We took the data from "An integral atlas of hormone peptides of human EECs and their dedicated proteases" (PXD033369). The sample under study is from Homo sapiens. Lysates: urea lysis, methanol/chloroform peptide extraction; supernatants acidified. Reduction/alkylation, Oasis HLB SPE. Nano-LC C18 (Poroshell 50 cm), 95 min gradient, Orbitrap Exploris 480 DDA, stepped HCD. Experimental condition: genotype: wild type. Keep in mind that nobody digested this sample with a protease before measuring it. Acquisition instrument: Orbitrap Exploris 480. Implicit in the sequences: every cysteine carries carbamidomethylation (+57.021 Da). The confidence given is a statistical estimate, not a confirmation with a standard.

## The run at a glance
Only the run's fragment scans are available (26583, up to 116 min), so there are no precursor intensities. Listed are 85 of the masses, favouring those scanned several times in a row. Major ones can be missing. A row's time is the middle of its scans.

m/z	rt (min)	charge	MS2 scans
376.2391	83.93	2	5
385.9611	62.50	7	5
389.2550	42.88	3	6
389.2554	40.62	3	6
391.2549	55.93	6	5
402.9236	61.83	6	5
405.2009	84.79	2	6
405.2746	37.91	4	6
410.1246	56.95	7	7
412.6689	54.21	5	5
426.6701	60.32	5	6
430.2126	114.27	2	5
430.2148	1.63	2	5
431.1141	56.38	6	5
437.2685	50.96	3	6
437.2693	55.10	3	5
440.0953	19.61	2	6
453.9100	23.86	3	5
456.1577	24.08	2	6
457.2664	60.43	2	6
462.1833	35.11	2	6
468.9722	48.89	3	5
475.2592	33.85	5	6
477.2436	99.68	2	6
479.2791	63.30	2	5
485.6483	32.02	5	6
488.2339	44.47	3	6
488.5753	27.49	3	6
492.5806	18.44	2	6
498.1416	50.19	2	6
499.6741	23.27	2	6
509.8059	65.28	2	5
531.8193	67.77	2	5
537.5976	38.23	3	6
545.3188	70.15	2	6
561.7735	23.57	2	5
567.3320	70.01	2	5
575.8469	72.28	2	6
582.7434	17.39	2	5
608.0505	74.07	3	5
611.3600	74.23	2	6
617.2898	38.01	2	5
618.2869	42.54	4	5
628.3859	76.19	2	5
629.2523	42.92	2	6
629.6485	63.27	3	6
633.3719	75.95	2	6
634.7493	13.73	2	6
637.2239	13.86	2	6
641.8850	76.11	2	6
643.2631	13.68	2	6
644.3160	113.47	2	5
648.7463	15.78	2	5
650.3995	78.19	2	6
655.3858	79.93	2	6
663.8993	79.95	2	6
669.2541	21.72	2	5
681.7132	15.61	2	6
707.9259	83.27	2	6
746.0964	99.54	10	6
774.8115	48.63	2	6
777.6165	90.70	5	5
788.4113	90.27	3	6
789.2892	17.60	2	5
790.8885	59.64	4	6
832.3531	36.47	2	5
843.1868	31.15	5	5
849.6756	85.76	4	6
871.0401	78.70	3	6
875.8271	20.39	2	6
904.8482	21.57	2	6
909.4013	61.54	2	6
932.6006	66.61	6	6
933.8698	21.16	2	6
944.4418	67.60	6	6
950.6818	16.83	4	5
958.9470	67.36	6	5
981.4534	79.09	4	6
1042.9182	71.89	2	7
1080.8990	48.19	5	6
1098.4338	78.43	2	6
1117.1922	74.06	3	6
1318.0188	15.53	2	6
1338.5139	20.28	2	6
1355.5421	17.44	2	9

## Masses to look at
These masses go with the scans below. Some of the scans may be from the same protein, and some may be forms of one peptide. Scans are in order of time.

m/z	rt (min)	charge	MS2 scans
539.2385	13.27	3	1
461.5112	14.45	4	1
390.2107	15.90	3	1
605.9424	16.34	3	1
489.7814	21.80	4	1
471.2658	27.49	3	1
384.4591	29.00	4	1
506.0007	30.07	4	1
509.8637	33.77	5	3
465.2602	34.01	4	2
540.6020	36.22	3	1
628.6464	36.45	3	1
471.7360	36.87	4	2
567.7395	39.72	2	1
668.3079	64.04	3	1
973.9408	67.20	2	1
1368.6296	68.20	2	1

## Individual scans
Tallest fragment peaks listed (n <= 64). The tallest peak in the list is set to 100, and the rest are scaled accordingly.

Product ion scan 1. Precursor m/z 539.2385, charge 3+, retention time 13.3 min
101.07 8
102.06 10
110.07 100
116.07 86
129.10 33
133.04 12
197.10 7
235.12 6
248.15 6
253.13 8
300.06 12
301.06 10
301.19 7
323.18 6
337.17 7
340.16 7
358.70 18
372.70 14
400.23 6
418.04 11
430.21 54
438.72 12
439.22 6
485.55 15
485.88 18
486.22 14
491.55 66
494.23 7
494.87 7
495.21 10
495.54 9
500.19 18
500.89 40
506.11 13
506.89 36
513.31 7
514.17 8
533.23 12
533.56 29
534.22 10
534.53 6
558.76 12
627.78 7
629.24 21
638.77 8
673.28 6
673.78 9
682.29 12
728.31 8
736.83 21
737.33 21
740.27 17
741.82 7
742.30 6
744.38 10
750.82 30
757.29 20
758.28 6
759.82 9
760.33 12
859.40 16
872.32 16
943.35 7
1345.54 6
Marked peaks: [(101.07, "immonium Q"), (102.06, "immonium E"), (110.07, "immonium H"), (116.07, "y(1)"), (133.04, "immonium C(cam)"), (235.12, "y(2)-H2O"), (248.15, "b(4)-H2O++"), (253.13, "y(2)"), (337.17, "b(5)++"), (340.16, "y(3)"), (372.70, "b(6)++"), (400.23, "b(3)"), (430.21, "b(7)++"), (494.23, "b(8)++"), (500.19, "y(4)"), (513.31, "b(4)"), (514.17, "int ECSH"), (533.23, "p-H2O+++"), (533.56, "p-NH3+++"), (558.76, "b(9)++"), (629.24, "y(5)"), (638.77, "b(10)++"), (673.28, "b(11)-H2O++"), (673.78, "b(11)-NH3++"), (682.29, "b(11)++"), (740.27, "y(6)-NH3"), (741.82, "b(12)-H2O++"), (742.30, "b(12)-NH3++"), (744.38, "b(6)"), (750.82, "b(12)++"), (757.29, "y(6)"), (859.40, "b(7)"), (872.32, "y(7)"), (943.35, "y(8)"), (1345.54, "b(11)-H2O")]
Best hit: DRKLCADQECSHP - 0.99

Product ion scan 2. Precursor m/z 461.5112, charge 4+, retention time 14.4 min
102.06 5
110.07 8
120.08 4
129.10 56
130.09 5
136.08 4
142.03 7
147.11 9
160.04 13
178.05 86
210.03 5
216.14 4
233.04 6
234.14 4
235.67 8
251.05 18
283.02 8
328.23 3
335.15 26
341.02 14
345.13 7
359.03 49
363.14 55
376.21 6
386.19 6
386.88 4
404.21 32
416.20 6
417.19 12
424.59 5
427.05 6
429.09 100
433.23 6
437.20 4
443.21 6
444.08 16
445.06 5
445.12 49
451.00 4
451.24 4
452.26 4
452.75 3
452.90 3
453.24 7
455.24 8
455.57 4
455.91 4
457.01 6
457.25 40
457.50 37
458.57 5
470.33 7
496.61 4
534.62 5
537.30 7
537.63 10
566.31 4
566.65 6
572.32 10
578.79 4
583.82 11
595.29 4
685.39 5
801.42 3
Marked peaks: [(102.06, "immonium E"), (129.10, "y(1)-H2O"), (130.09, "y(1)-NH3"), (147.11, "y(1)"), (235.67, "y(4)++"), (328.23, "y(6)++"), (457.01, "p-H2O++++"), (457.25, "p-NH3++++"), (457.50, "p-NH3++++ iso1"), (458.57, "b(12)+++"), (470.33, "y(4)"), (534.62, "y(14)+++"), (566.31, "b(15)+++"), (566.65, "b(15)+++ iso1"), (572.32, "y(15)+++"), (801.42, "y(14)++")]
Best hit: KLDSEDKDKEGKPLLK - 0.90

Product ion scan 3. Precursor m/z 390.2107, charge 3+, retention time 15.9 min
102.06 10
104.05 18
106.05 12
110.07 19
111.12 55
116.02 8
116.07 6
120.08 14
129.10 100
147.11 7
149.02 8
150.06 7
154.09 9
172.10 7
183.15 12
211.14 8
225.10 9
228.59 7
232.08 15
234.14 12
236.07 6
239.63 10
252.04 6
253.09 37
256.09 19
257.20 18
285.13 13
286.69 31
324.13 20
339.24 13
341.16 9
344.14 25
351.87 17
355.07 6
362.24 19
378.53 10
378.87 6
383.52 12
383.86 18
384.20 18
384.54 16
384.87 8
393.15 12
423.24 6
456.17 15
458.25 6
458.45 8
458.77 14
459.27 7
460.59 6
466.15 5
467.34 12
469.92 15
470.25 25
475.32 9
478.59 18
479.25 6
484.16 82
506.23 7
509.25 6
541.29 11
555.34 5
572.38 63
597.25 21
Marked peaks: [(106.05, "y(1)"), (110.07, "immonium H"), (225.10, "a(2)"), (234.14, "y(2)"), (253.09, "b(2)"), (286.69, "y(5)++"), (324.13, "b(3)"), (339.24, "int PIK"), (351.87, "y(9)+++"), (362.24, "y(3)"), (456.17, "a(4)"), (458.77, "y(8)++"), (467.34, "int PIKK"), (484.16, "b(4)"), (572.38, "y(5)"), (597.25, "b(5)")]
Best hit: DHACIPIKKS - 0.99

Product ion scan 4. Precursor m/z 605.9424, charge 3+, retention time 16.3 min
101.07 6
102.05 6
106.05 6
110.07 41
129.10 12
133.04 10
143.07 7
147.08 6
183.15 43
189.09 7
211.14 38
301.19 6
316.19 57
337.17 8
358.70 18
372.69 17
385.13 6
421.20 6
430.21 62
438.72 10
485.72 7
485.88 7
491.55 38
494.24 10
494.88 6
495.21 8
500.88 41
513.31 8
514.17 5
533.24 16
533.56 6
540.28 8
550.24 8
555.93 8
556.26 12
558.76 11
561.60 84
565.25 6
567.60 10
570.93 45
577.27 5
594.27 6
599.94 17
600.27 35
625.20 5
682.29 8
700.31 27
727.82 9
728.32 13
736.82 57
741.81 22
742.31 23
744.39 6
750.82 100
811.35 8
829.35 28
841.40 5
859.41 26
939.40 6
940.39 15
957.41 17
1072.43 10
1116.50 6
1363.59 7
Relative to scan 1, the neutral mass is about 200.11 Da heavier. The peaks in common include scan 1's b(6), b(6)++, b(7), b(7)++, b(8)++, b(9)++, b(11)++ and b(12)++. Shifted by that mass: that scan's y(1) to 316.19 (y(3) here), y(3) to 540.28 (y(5) here), y(4) to 700.31 (y(6) here), y(5) to 829.35 (y(7) here), y(6) to 957.41 (y(8) here).
Marked peaks: [(101.07, "immonium Q"), (102.05, "immonium E"), (106.05, "y(1)"), (110.07, "immonium H"), (133.04, "immonium C(cam)"), (183.15, "int PI-CO"), (211.14, "int PI"), (316.19, "y(3)"), (337.17, "b(5)++"), (372.69, "b(6)++"), (385.13, "int CSH"), (421.20, "b(7)-H2O++"), (430.21, "b(7)++"), (485.72, "b(8)-NH3++"), (494.24, "b(8)++"), (513.31, "b(4)"), (514.17, "int ECSH"), (540.28, "y(5)"), (558.76, "b(9)++"), (599.94, "p-H2O+++"), (600.27, "p-NH3+++"), (682.29, "b(11)++"), (700.31, "y(6)"), (741.81, "b(12)-H2O++"), (742.31, "b(12)-NH3++"), (744.39, "b(6)"), (750.82, "b(12)++"), (811.35, "y(7)-H2O"), (829.35, "y(7)"), (841.40, "b(7)-H2O"), (859.41, "b(7)"), (939.40, "y(8)-H2O"), (940.39, "y(8)-NH3"), (957.41, "y(8)"), (1072.43, "y(9)"), (1116.50, "b(9)"), (1363.59, "b(11)")]
Best hit: DRKLCADQECSHPIS - 0.99

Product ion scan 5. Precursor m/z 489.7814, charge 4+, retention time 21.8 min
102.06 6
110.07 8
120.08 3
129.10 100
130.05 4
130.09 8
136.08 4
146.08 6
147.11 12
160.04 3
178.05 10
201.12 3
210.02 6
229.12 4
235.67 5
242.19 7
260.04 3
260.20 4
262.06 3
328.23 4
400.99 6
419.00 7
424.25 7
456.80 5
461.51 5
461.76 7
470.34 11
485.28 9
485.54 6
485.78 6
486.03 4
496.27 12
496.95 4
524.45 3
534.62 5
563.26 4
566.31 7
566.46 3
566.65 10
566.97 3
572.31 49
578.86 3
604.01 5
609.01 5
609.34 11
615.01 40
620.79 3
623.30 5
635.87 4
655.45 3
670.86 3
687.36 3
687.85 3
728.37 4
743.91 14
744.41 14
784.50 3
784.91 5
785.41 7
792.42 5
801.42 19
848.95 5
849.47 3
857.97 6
Against scan 2, the neutral mass is about 113.08 Da heavier. The peaks in common include scan 2's y(1), y(4), y(4)++, y(6)++, y(14)++, y(14)+++ and y(15)+++. Shifted by that mass, divided by the ion's charge: that scan's b(15)+++ to 604.01 (b(16)+++ here).
Marked peaks: [(102.06, "immonium E"), (129.10, "y(1)-H2O"), (130.09, "y(1)-NH3"), (147.11, "y(1)"), (201.12, "int LD-CO"), (229.12, "int LD"), (235.67, "y(4)++"), (242.19, "b(2)"), (260.20, "y(2)"), (328.23, "y(6)++"), (424.25, "y(11)+++"), (456.80, "y(8)++"), (461.51, "y(16)++++"), (461.76, "y(16)++++ iso1"), (470.34, "y(4)"), (485.28, "p-H2O++++"), (496.27, "y(13)+++"), (534.62, "y(14)+++"), (566.31, "b(15)+++"), (566.65, "b(15)+++ iso1"), (572.31, "y(15)+++"), (604.01, "b(16)+++"), (615.01, "y(16)+++"), (635.87, "y(11)++"), (655.45, "y(6)"), (743.91, "y(13)++"), (744.41, "y(13)++ iso1"), (784.50, "y(7)"), (792.42, "b(14)++"), (801.42, "y(14)++"), (848.95, "b(15)++"), (857.97, "y(15)++")]
Best hit: IKLDSEDKDKEGKPLLK - 0.99

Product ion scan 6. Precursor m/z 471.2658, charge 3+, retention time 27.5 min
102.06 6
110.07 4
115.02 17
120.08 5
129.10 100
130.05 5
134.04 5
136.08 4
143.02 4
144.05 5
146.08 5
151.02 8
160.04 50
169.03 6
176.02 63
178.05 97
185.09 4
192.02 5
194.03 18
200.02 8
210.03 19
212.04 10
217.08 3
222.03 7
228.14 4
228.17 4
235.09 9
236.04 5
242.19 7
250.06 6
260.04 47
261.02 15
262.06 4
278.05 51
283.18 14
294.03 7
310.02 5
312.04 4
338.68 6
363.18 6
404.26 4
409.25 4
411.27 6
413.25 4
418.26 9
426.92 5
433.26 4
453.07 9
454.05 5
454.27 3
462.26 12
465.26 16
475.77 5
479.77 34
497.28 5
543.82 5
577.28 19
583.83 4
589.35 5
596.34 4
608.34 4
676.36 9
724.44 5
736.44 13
Marked peaks: [(134.04, "y(1)"), (185.09, "a(2)"), (217.08, "y(2)-H2O"), (235.09, "y(2)"), (283.18, "int KPG"), (338.68, "y(6)++"), (363.18, "y(3)"), (409.25, "b(8)-H2O++"), (411.27, "int KPGK"), (418.26, "b(8)++"), (454.27, "b(4)"), (462.26, "y(4)"), (465.26, "p-H2O+++"), (475.77, "b(9)++"), (479.77, "y(9)++"), (497.28, "int PGKVD"), (543.82, "y(10)++"), (577.28, "y(5)"), (589.35, "b(11)++"), (596.34, "int PGKVDV"), (608.34, "b(6)"), (676.36, "y(6)"), (736.44, "b(7)")]
Best hit: [Gln->pyro-Glu]-QTLKPGKVDVKTD - 0.99

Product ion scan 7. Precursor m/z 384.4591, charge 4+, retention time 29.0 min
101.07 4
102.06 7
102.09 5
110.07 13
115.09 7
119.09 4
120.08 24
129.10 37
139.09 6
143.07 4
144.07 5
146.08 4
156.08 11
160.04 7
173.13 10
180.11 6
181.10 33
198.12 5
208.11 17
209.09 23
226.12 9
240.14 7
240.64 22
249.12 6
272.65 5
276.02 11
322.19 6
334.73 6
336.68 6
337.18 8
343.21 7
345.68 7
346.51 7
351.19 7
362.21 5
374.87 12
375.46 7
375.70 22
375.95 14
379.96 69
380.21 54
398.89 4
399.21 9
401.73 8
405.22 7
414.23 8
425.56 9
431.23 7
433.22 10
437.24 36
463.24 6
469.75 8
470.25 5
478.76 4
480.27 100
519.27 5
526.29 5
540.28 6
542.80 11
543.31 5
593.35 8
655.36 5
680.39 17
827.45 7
Marked peaks: [(101.07, "a(1)"), (102.06, "immonium E"), (110.07, "immonium H"), (120.08, "immonium F"), (156.08, "y(1)"), (198.12, "a(2)"), (208.11, "b(2)-H2O"), (209.09, "b(2)-NH3"), (226.12, "b(2)"), (240.64, "y(4)++"), (345.68, "b(6)-H2O++"), (362.21, "y(9)+++"), (379.96, "p-H2O++++"), (380.21, "p-NH3++++"), (405.22, "y(7)-H2O++"), (414.23, "y(7)++"), (433.22, "b(4)-H2O"), (437.24, "y(11)+++"), (463.24, "y(4)-NH3"), (469.75, "y(8)-H2O++"), (478.76, "y(8)++"), (480.27, "y(4)"), (519.27, "b(9)-H2O++"), (542.80, "y(9)++"), (593.35, "y(5)"), (655.36, "y(11)++"), (680.39, "y(6)"), (827.45, "y(7)")]
Best hit: QPPQKEFSIPRAH - 0.99

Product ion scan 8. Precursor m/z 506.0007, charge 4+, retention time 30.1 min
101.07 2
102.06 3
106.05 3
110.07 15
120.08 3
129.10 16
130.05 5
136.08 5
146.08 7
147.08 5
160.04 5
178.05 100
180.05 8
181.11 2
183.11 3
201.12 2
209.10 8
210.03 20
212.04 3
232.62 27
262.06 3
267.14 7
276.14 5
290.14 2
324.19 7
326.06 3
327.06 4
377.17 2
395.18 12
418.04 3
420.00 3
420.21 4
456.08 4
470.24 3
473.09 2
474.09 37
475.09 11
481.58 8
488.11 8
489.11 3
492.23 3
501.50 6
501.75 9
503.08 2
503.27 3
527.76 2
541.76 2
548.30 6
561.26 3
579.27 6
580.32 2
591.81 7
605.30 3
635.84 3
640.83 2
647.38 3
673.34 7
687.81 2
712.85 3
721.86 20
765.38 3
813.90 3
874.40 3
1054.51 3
Marked peaks: [(102.06, "immonium E"), (106.05, "y(1)"), (110.07, "immonium H"), (136.08, "immonium Y"), (181.11, "a(2)"), (209.10, "b(2)"), (290.14, "b(5)++"), (324.19, "y(6)++"), (377.17, "b(3)-H2O"), (395.18, "b(3)"), (420.21, "y(4)"), (470.24, "y(8)++"), (481.58, "y(12)+++"), (492.23, "b(4)"), (501.50, "p-H2O++++"), (501.75, "p-NH3++++"), (527.76, "y(9)++"), (541.76, "b(9)++"), (548.30, "y(5)"), (561.26, "b(5)-H2O"), (579.27, "b(5)"), (591.81, "y(10)++"), (647.38, "y(6)"), (673.34, "y(11)++"), (687.81, "b(11)++"), (712.85, "y(12)-H2O++"), (721.86, "y(12)++"), (765.38, "y(13)++"), (813.90, "y(14)++"), (1054.51, "y(9)")]
Best hit: HAWPSPYKDYEVKKEGS - 0.99

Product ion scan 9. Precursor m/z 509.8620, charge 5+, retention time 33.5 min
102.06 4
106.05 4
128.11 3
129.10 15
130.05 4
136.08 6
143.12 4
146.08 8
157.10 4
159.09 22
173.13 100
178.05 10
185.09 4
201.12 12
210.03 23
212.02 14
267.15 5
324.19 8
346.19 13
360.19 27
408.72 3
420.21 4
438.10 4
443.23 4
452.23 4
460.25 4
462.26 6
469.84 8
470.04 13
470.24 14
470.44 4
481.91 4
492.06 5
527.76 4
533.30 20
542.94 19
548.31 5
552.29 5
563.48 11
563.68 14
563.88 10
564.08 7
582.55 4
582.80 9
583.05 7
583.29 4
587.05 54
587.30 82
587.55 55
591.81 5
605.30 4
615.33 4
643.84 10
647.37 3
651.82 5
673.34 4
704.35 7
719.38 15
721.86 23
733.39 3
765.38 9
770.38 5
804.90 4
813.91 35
Against scan 8, this peptide measures about 524.30 Da heavier. Recurring here: that scan's y(6)++, y(8)++, y(9)++, y(10)++, y(11)++, y(12)++, y(13)++ and y(14)++. Shifted by that mass, divided by the ion's charge: that scan's b(5)++ to 552.29 (b(10)++ here).
Marked peaks: [(102.06, "immonium E"), (106.05, "y(1)"), (136.08, "immonium Y"), (159.09, "immonium W"), (173.13, "a(2)"), (201.12, "b(2)"), (324.19, "y(6)++"), (420.21, "y(4)"), (460.25, "b(8)++"), (462.26, "int PRAH"), (469.84, "y(20)^5"), (470.04, "y(20)^5 iso1"), (470.24, "y(8)++"), (527.76, "y(9)++"), (533.30, "int PRAHA"), (542.94, "y(14)+++"), (548.31, "y(5)"), (552.29, "b(10)++"), (582.80, "y(10)-H2O++"), (583.29, "y(10)-NH3++"), (591.81, "y(10)++"), (647.37, "y(6)"), (673.34, "y(11)++"), (719.38, "int PRAHAW"), (721.86, "y(12)++"), (765.38, "y(13)++"), (804.90, "y(14)-H2O++"), (813.91, "y(14)++")]
Best hit: SIPRAHAWPSPYKDYEVKKEGS - 0.99

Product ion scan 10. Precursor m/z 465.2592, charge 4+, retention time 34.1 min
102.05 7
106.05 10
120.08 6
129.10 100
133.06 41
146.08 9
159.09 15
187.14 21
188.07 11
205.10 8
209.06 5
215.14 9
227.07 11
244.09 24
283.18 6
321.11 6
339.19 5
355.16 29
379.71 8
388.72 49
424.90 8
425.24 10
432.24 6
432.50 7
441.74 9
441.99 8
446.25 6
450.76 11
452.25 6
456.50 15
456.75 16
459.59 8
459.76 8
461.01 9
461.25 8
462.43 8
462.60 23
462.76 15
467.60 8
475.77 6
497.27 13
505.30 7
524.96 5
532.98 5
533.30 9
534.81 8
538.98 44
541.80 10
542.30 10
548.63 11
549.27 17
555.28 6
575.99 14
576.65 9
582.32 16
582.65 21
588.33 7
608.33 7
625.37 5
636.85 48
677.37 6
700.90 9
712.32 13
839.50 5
Marked peaks: [(159.09, "immonium W"), (205.10, "y(1)"), (227.07, "b(2)-NH3"), (244.09, "b(2)"), (283.18, "int KPG"), (339.19, "y(5)++"), (379.71, "y(6)-H2O++"), (388.72, "y(6)++"), (424.90, "y(11)+++"), (425.24, "y(11)+++ iso1"), (467.60, "y(12)+++"), (475.77, "b(9)-NH3++"), (497.27, "int PGKVD"), (505.30, "y(13)+++"), (538.98, "y(14)+++"), (541.80, "b(10)++"), (542.30, "b(10)++ iso1"), (549.27, "y(4)"), (588.33, "y(10)++"), (636.85, "y(11)++"), (677.37, "y(5)"), (700.90, "y(12)++")]
Best hit: DQTLKPGKVDVKTDKW - 0.99

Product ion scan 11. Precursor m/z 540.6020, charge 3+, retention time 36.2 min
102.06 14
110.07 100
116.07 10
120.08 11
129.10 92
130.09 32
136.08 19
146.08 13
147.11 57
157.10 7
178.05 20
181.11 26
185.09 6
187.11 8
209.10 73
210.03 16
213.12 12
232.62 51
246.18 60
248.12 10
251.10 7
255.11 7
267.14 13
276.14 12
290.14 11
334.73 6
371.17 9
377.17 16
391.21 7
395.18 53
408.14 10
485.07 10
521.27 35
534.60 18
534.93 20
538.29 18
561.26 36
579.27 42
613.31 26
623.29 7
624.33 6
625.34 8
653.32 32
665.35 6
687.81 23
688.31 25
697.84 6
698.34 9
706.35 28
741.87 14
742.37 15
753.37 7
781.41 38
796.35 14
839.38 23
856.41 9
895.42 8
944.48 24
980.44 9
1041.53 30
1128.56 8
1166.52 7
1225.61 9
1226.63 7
Compared with scan 8, this peptide measures about 401.19 Da lighter. Recurring here: scan 8's b(2), b(3), b(5), b(5)++ and b(11)++. Moved by the same mass, divided by the ion's charge: scan 8's y(5) to 147.11 (y(1) here), y(6) to 246.18 (y(2) here), y(9) to 653.32 (y(5) here), y(10)++ to 391.21 (y(6)++ here), y(12)++ to 521.27 (y(8)++ here).
Marked peaks: [(102.06, "immonium E"), (110.07, "immonium H"), (129.10, "y(1)-H2O"), (130.09, "y(1)-NH3"), (136.08, "immonium Y"), (147.11, "y(1)"), (157.10, "int PS-CO"), (181.11, "a(2)"), (185.09, "int PS"), (209.10, "b(2)"), (246.18, "y(2)"), (290.14, "b(5)++"), (371.17, "int WPS"), (377.17, "b(3)-H2O"), (391.21, "y(6)++"), (395.18, "b(3)"), (408.14, "int DYE"), (521.27, "y(8)++"), (534.60, "p-H2O+++"), (534.93, "p-H2O+++ iso1"), (538.29, "y(4)"), (561.26, "b(5)-H2O"), (579.27, "b(5)"), (613.31, "y(10)++"), (623.29, "b(10)++"), (653.32, "y(5)"), (687.81, "b(11)++"), (688.31, "b(11)++ iso1"), (697.84, "y(11)-NH3++"), (698.34, "y(11)-NH3++ iso1"), (706.35, "y(11)++"), (741.87, "y(12)++"), (742.37, "y(12)++ iso1"), (781.41, "y(6)"), (796.35, "int PYKDYE"), (839.38, "b(7)"), (944.48, "y(7)"), (1041.53, "y(8)"), (1128.56, "y(9)"), (1225.61, "y(10)")]
Best hit: HAWPSPYKDYEVK - 0.99

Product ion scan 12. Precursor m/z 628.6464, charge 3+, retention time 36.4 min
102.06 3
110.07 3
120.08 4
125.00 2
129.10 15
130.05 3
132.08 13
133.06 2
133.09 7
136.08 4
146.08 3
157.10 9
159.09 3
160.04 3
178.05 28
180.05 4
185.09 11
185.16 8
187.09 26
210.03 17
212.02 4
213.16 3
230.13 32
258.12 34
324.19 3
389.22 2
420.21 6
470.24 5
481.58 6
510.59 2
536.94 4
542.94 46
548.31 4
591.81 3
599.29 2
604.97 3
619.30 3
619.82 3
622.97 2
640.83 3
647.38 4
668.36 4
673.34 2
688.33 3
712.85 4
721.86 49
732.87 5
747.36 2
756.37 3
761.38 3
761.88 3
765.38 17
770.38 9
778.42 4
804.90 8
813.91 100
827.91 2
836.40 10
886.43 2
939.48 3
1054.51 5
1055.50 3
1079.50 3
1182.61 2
Compared with scan 8, this peptide measures about 137.06 Da lighter. Shared peaks include that scan's y(6)++, y(8)++, y(9), y(10)++, y(11)++, y(12)++, y(13)++ and y(14)++. Moved by the same mass: scan 8's b(3) to 258.12 (b(2) here).
Marked peaks: [(102.06, "immonium E"), (136.08, "immonium Y"), (157.10, "int PS-CO"), (159.09, "immonium W"), (185.09, "int PS"), (230.13, "a(2)"), (258.12, "b(2)"), (324.19, "y(6)++"), (389.22, "int PYK"), (420.21, "y(4)"), (470.24, "y(8)++"), (510.59, "y(13)+++"), (542.94, "y(14)+++"), (548.31, "y(5)"), (591.81, "y(10)++"), (604.97, "y(15)+++"), (622.97, "p-NH3+++"), (647.38, "y(6)"), (673.34, "y(11)++"), (688.33, "int PSPYKD"), (712.85, "y(12)-H2O++"), (721.86, "y(12)++"), (732.87, "b(12)++"), (756.37, "y(13)-H2O++"), (765.38, "y(13)++"), (804.90, "y(14)-H2O++"), (813.91, "y(14)++"), (939.48, "y(8)"), (1054.51, "y(9)"), (1182.61, "y(10)")]
Best hit: AWPSPYKDYEVKKEGS - 0.99

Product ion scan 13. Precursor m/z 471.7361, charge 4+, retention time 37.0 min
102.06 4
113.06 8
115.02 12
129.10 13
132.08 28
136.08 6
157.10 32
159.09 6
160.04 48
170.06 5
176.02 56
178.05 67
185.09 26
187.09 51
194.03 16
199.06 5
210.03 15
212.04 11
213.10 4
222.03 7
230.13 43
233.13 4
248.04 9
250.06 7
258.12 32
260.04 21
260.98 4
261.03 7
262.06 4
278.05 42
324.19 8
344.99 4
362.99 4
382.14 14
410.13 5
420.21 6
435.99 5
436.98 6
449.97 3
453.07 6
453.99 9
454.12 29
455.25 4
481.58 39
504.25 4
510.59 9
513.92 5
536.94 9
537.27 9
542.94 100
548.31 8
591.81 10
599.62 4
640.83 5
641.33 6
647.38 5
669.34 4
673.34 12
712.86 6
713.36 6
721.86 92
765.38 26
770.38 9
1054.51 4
Same neutral mass as scan 12, in a different charge state. Recurring here: scan 12's y(6)++, y(9), y(10)++, y(11)++, y(12)++, y(13)++, y(13)+++ and y(14)+++.
Marked peaks: [(102.06, "immonium E"), (136.08, "immonium Y"), (159.09, "immonium W"), (230.13, "a(2)"), (258.12, "b(2)"), (324.19, "y(6)++"), (420.21, "y(4)"), (481.58, "y(12)+++"), (504.25, "int PYKD"), (510.59, "y(13)+++"), (542.94, "y(14)+++"), (548.31, "y(5)"), (591.81, "y(10)++"), (647.38, "y(6)"), (673.34, "y(11)++"), (712.86, "y(12)-H2O++"), (713.36, "y(12)-H2O++ iso1"), (721.86, "y(12)++"), (765.38, "y(13)++"), (1054.51, "y(9)")]
Best hit: AWPSPYKDYEVKKEGS - 0.98

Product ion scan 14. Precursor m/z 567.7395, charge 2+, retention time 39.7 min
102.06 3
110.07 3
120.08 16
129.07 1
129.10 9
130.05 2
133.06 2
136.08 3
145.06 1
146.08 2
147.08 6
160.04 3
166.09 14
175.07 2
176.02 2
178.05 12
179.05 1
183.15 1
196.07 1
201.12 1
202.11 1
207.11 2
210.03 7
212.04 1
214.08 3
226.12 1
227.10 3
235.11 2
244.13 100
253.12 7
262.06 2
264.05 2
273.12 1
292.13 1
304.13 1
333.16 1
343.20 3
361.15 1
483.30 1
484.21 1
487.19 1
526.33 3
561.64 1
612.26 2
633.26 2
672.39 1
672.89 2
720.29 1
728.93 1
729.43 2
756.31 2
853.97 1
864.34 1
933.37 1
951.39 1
Marked peaks: none
Best hit: no reliable match

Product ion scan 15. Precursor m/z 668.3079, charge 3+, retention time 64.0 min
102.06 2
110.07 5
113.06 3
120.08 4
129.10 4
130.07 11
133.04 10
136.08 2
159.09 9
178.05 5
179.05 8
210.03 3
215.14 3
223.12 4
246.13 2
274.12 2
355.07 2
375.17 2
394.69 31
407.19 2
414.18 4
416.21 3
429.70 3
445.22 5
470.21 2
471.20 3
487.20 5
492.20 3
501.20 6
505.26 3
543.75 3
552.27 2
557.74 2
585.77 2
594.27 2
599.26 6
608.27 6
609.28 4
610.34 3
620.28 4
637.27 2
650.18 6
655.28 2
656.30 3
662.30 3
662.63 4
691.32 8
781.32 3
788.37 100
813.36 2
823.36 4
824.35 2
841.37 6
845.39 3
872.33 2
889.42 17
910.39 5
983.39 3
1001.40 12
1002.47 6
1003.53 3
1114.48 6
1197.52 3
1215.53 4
Marked peaks: [(102.06, "a(1)"), (110.07, "immonium H"), (120.08, "immonium F"), (133.04, "immonium C(cam)"), (159.09, "immonium W"), (179.05, "y(1)"), (215.14, "int LT"), (274.12, "y(2)-H2O"), (375.17, "int CLT"), (394.69, "y(7)++"), (414.18, "b(3)"), (445.22, "y(8)++"), (471.20, "b(4)"), (492.20, "b(8)-H2O++"), (501.20, "b(8)++"), (505.26, "y(4)"), (557.74, "b(9)++"), (599.26, "b(10)-H2O++"), (608.27, "b(10)++"), (610.34, "int PADRGL"), (620.28, "y(5)"), (637.27, "b(6)-H2O"), (655.28, "b(6)"), (662.30, "p-H2O+++"), (662.63, "p-NH3+++"), (691.32, "y(6)"), (788.37, "y(7)"), (823.36, "b(7)-H2O"), (841.37, "b(7)"), (889.42, "y(8)"), (983.39, "b(8)-H2O"), (1001.40, "b(8)"), (1114.48, "b(9)"), (1197.52, "b(10)-H2O"), (1215.53, "b(10)")]
Best hit: EFHGPSWCLTPADRGLC - 0.90

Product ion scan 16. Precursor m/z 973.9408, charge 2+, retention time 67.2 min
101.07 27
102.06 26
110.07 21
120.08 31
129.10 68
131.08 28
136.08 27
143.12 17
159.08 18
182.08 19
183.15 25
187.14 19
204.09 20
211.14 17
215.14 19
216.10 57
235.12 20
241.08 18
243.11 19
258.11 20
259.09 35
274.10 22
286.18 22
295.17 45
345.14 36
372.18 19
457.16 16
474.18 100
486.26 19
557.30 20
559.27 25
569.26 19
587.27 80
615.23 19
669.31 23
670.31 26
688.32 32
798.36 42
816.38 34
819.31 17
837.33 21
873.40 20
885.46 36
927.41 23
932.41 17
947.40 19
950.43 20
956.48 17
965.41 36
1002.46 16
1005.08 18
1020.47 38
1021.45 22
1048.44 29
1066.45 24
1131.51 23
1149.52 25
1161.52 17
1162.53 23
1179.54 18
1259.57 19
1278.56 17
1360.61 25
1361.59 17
Marked peaks: [(101.07, "immonium Q"), (102.06, "immonium E"), (120.08, "immonium F"), (131.08, "int TG-CO"), (136.08, "immonium Y"), (159.08, "int TG"), (182.08, "y(1)"), (187.14, "int IT-CO"), (215.14, "int IT"), (216.10, "b(2)"), (241.08, "int EE-H2O"), (258.11, "int QE"), (259.09, "int EE"), (274.10, "int TGD"), (295.17, "y(2)"), (345.14, "b(3)"), (372.18, "int EEI"), (457.16, "b(4)-NH3"), (474.18, "b(4)"), (559.27, "a(5)"), (569.26, "b(5)-H2O"), (587.27, "b(5)"), (669.31, "y(6)"), (670.31, "b(6)-H2O"), (688.32, "b(6)"), (798.36, "y(7)"), (816.38, "b(7)"), (873.40, "b(8)"), (927.41, "y(8)"), (965.41, "p-NH3++"), (1002.46, "b(9)-H2O"), (1020.47, "b(9)"), (1131.51, "b(10)-H2O"), (1149.52, "b(10)"), (1259.57, "y(11)"), (1278.56, "b(11)"), (1360.61, "y(12)"), (1361.59, "b(12)-H2O")]
Best hit: SQEEITQGFEETGDTLY - 0.90

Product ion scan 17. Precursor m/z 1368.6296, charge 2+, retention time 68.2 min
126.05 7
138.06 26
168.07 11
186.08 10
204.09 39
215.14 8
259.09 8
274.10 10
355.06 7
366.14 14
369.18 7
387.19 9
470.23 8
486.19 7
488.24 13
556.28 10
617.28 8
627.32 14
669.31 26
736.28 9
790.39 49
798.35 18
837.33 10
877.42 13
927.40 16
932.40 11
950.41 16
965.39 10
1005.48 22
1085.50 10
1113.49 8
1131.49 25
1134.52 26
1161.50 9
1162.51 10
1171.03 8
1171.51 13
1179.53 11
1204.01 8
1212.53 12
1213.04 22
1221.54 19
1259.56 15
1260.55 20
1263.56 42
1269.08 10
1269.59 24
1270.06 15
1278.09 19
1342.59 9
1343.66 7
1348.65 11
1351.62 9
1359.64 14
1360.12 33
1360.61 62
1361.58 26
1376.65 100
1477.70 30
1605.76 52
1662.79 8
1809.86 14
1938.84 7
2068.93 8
Against scan 16, this peptide measures about 789.38 Da heavier. Recurring here: that scan's y(6), y(7), y(8), y(11) and y(12). Shifted by that mass: that scan's b(2) to 1005.48 (b(9) here), b(3) to 1134.52 (b(10) here), b(4) to 1263.56 (b(11) here), b(5) to 1376.65 (b(12) here), b(6) to 1477.70 (b(13) here).
Marked peaks: [(215.14, "int IT"), (259.09, "int EE"), (274.10, "int TGD"), (387.19, "int GDTL"), (556.28, "b(5)"), (627.32, "b(6)"), (669.31, "y(6)"), (790.39, "b(7)"), (798.35, "y(7)"), (877.42, "b(8)"), (927.40, "y(8)"), (1005.48, "b(9)"), (1113.49, "b(20)++"), (1131.49, "y(10)"), (1134.52, "b(10)"), (1162.51, "b(21)-NH3++"), (1171.03, "b(21)++"), (1212.53, "b(22)-H2O++"), (1213.04, "b(22)-NH3++"), (1221.54, "b(22)++"), (1259.56, "y(11)"), (1260.55, "y(11) iso1"), (1263.56, "b(11)"), (1269.08, "b(23)-H2O++"), (1269.59, "b(23)-NH3++"), (1278.09, "b(23)++"), (1342.59, "y(12)-H2O"), (1348.65, "a(12)"), (1359.64, "p-H2O++"), (1360.12, "p-NH3++"), (1360.61, "y(12)"), (1376.65, "b(12)"), (1477.70, "b(13)"), (1605.76, "b(14)"), (1662.79, "b(15)"), (1809.86, "b(16)")]
Best hit: GVENRAYSQEEITQGFEETGDTLY - 0.99

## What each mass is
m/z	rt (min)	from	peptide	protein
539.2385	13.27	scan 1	DRKLCADQECSHP	MIA
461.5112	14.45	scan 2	KLDSEDKDKEGKPLLK	EEF2
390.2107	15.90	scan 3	DHACIPIKKS	EEF2
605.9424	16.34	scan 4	DRKLCADQECSHPIS	MIA
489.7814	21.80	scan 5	IKLDSEDKDKEGKPLLK	EEF2
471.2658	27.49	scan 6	[Gln->pyro-Glu]-QTLKPGKVDVKTD	MIA
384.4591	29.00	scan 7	QPPQKEFSIPRAH	GPRC5A
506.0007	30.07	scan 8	HAWPSPYKDYEVKKEGS	GPRC5A
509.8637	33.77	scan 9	SIPRAHAWPSPYKDYEVKKEGS	GPRC5A
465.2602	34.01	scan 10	DQTLKPGKVDVKTDKW	MIA
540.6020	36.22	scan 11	HAWPSPYKDYEVK	GPRC5A
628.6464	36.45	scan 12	AWPSPYKDYEVKKEGS	GPRC5A
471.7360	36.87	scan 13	AWPSPYKDYEVKKEGS	GPRC5A
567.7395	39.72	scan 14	not assigned	-
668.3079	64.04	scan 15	EFHGPSWCLTPADRGLC	TFPI
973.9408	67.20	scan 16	SQEEITQGFEETGDTLY	GPRC5A
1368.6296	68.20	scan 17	GVENRAYSQEEITQGFEETGDTLY	GPRC5A

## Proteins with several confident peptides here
- Scans 1, 4, 6 and 10: 4 peptides of Melanoma-derived growth regulatory protein (MIA, Q16674). These scans cover residues 32-46 and 111-126 of its 131 residues.
- Scans 2, 3 and 5: 3 peptides of Elongation factor 2 (EEF2, P13639). These scans cover residues 321-337 and 564-573 of its 858 residues.
- Scans 7, 8, 9, 11, 12, 13, 16 and 17: 7 peptides of Retinoic acid-induced protein 3 (GPRC5A, Q8NFJ5). These scans cover residues 294-317 and 329-357 of its 357 residues.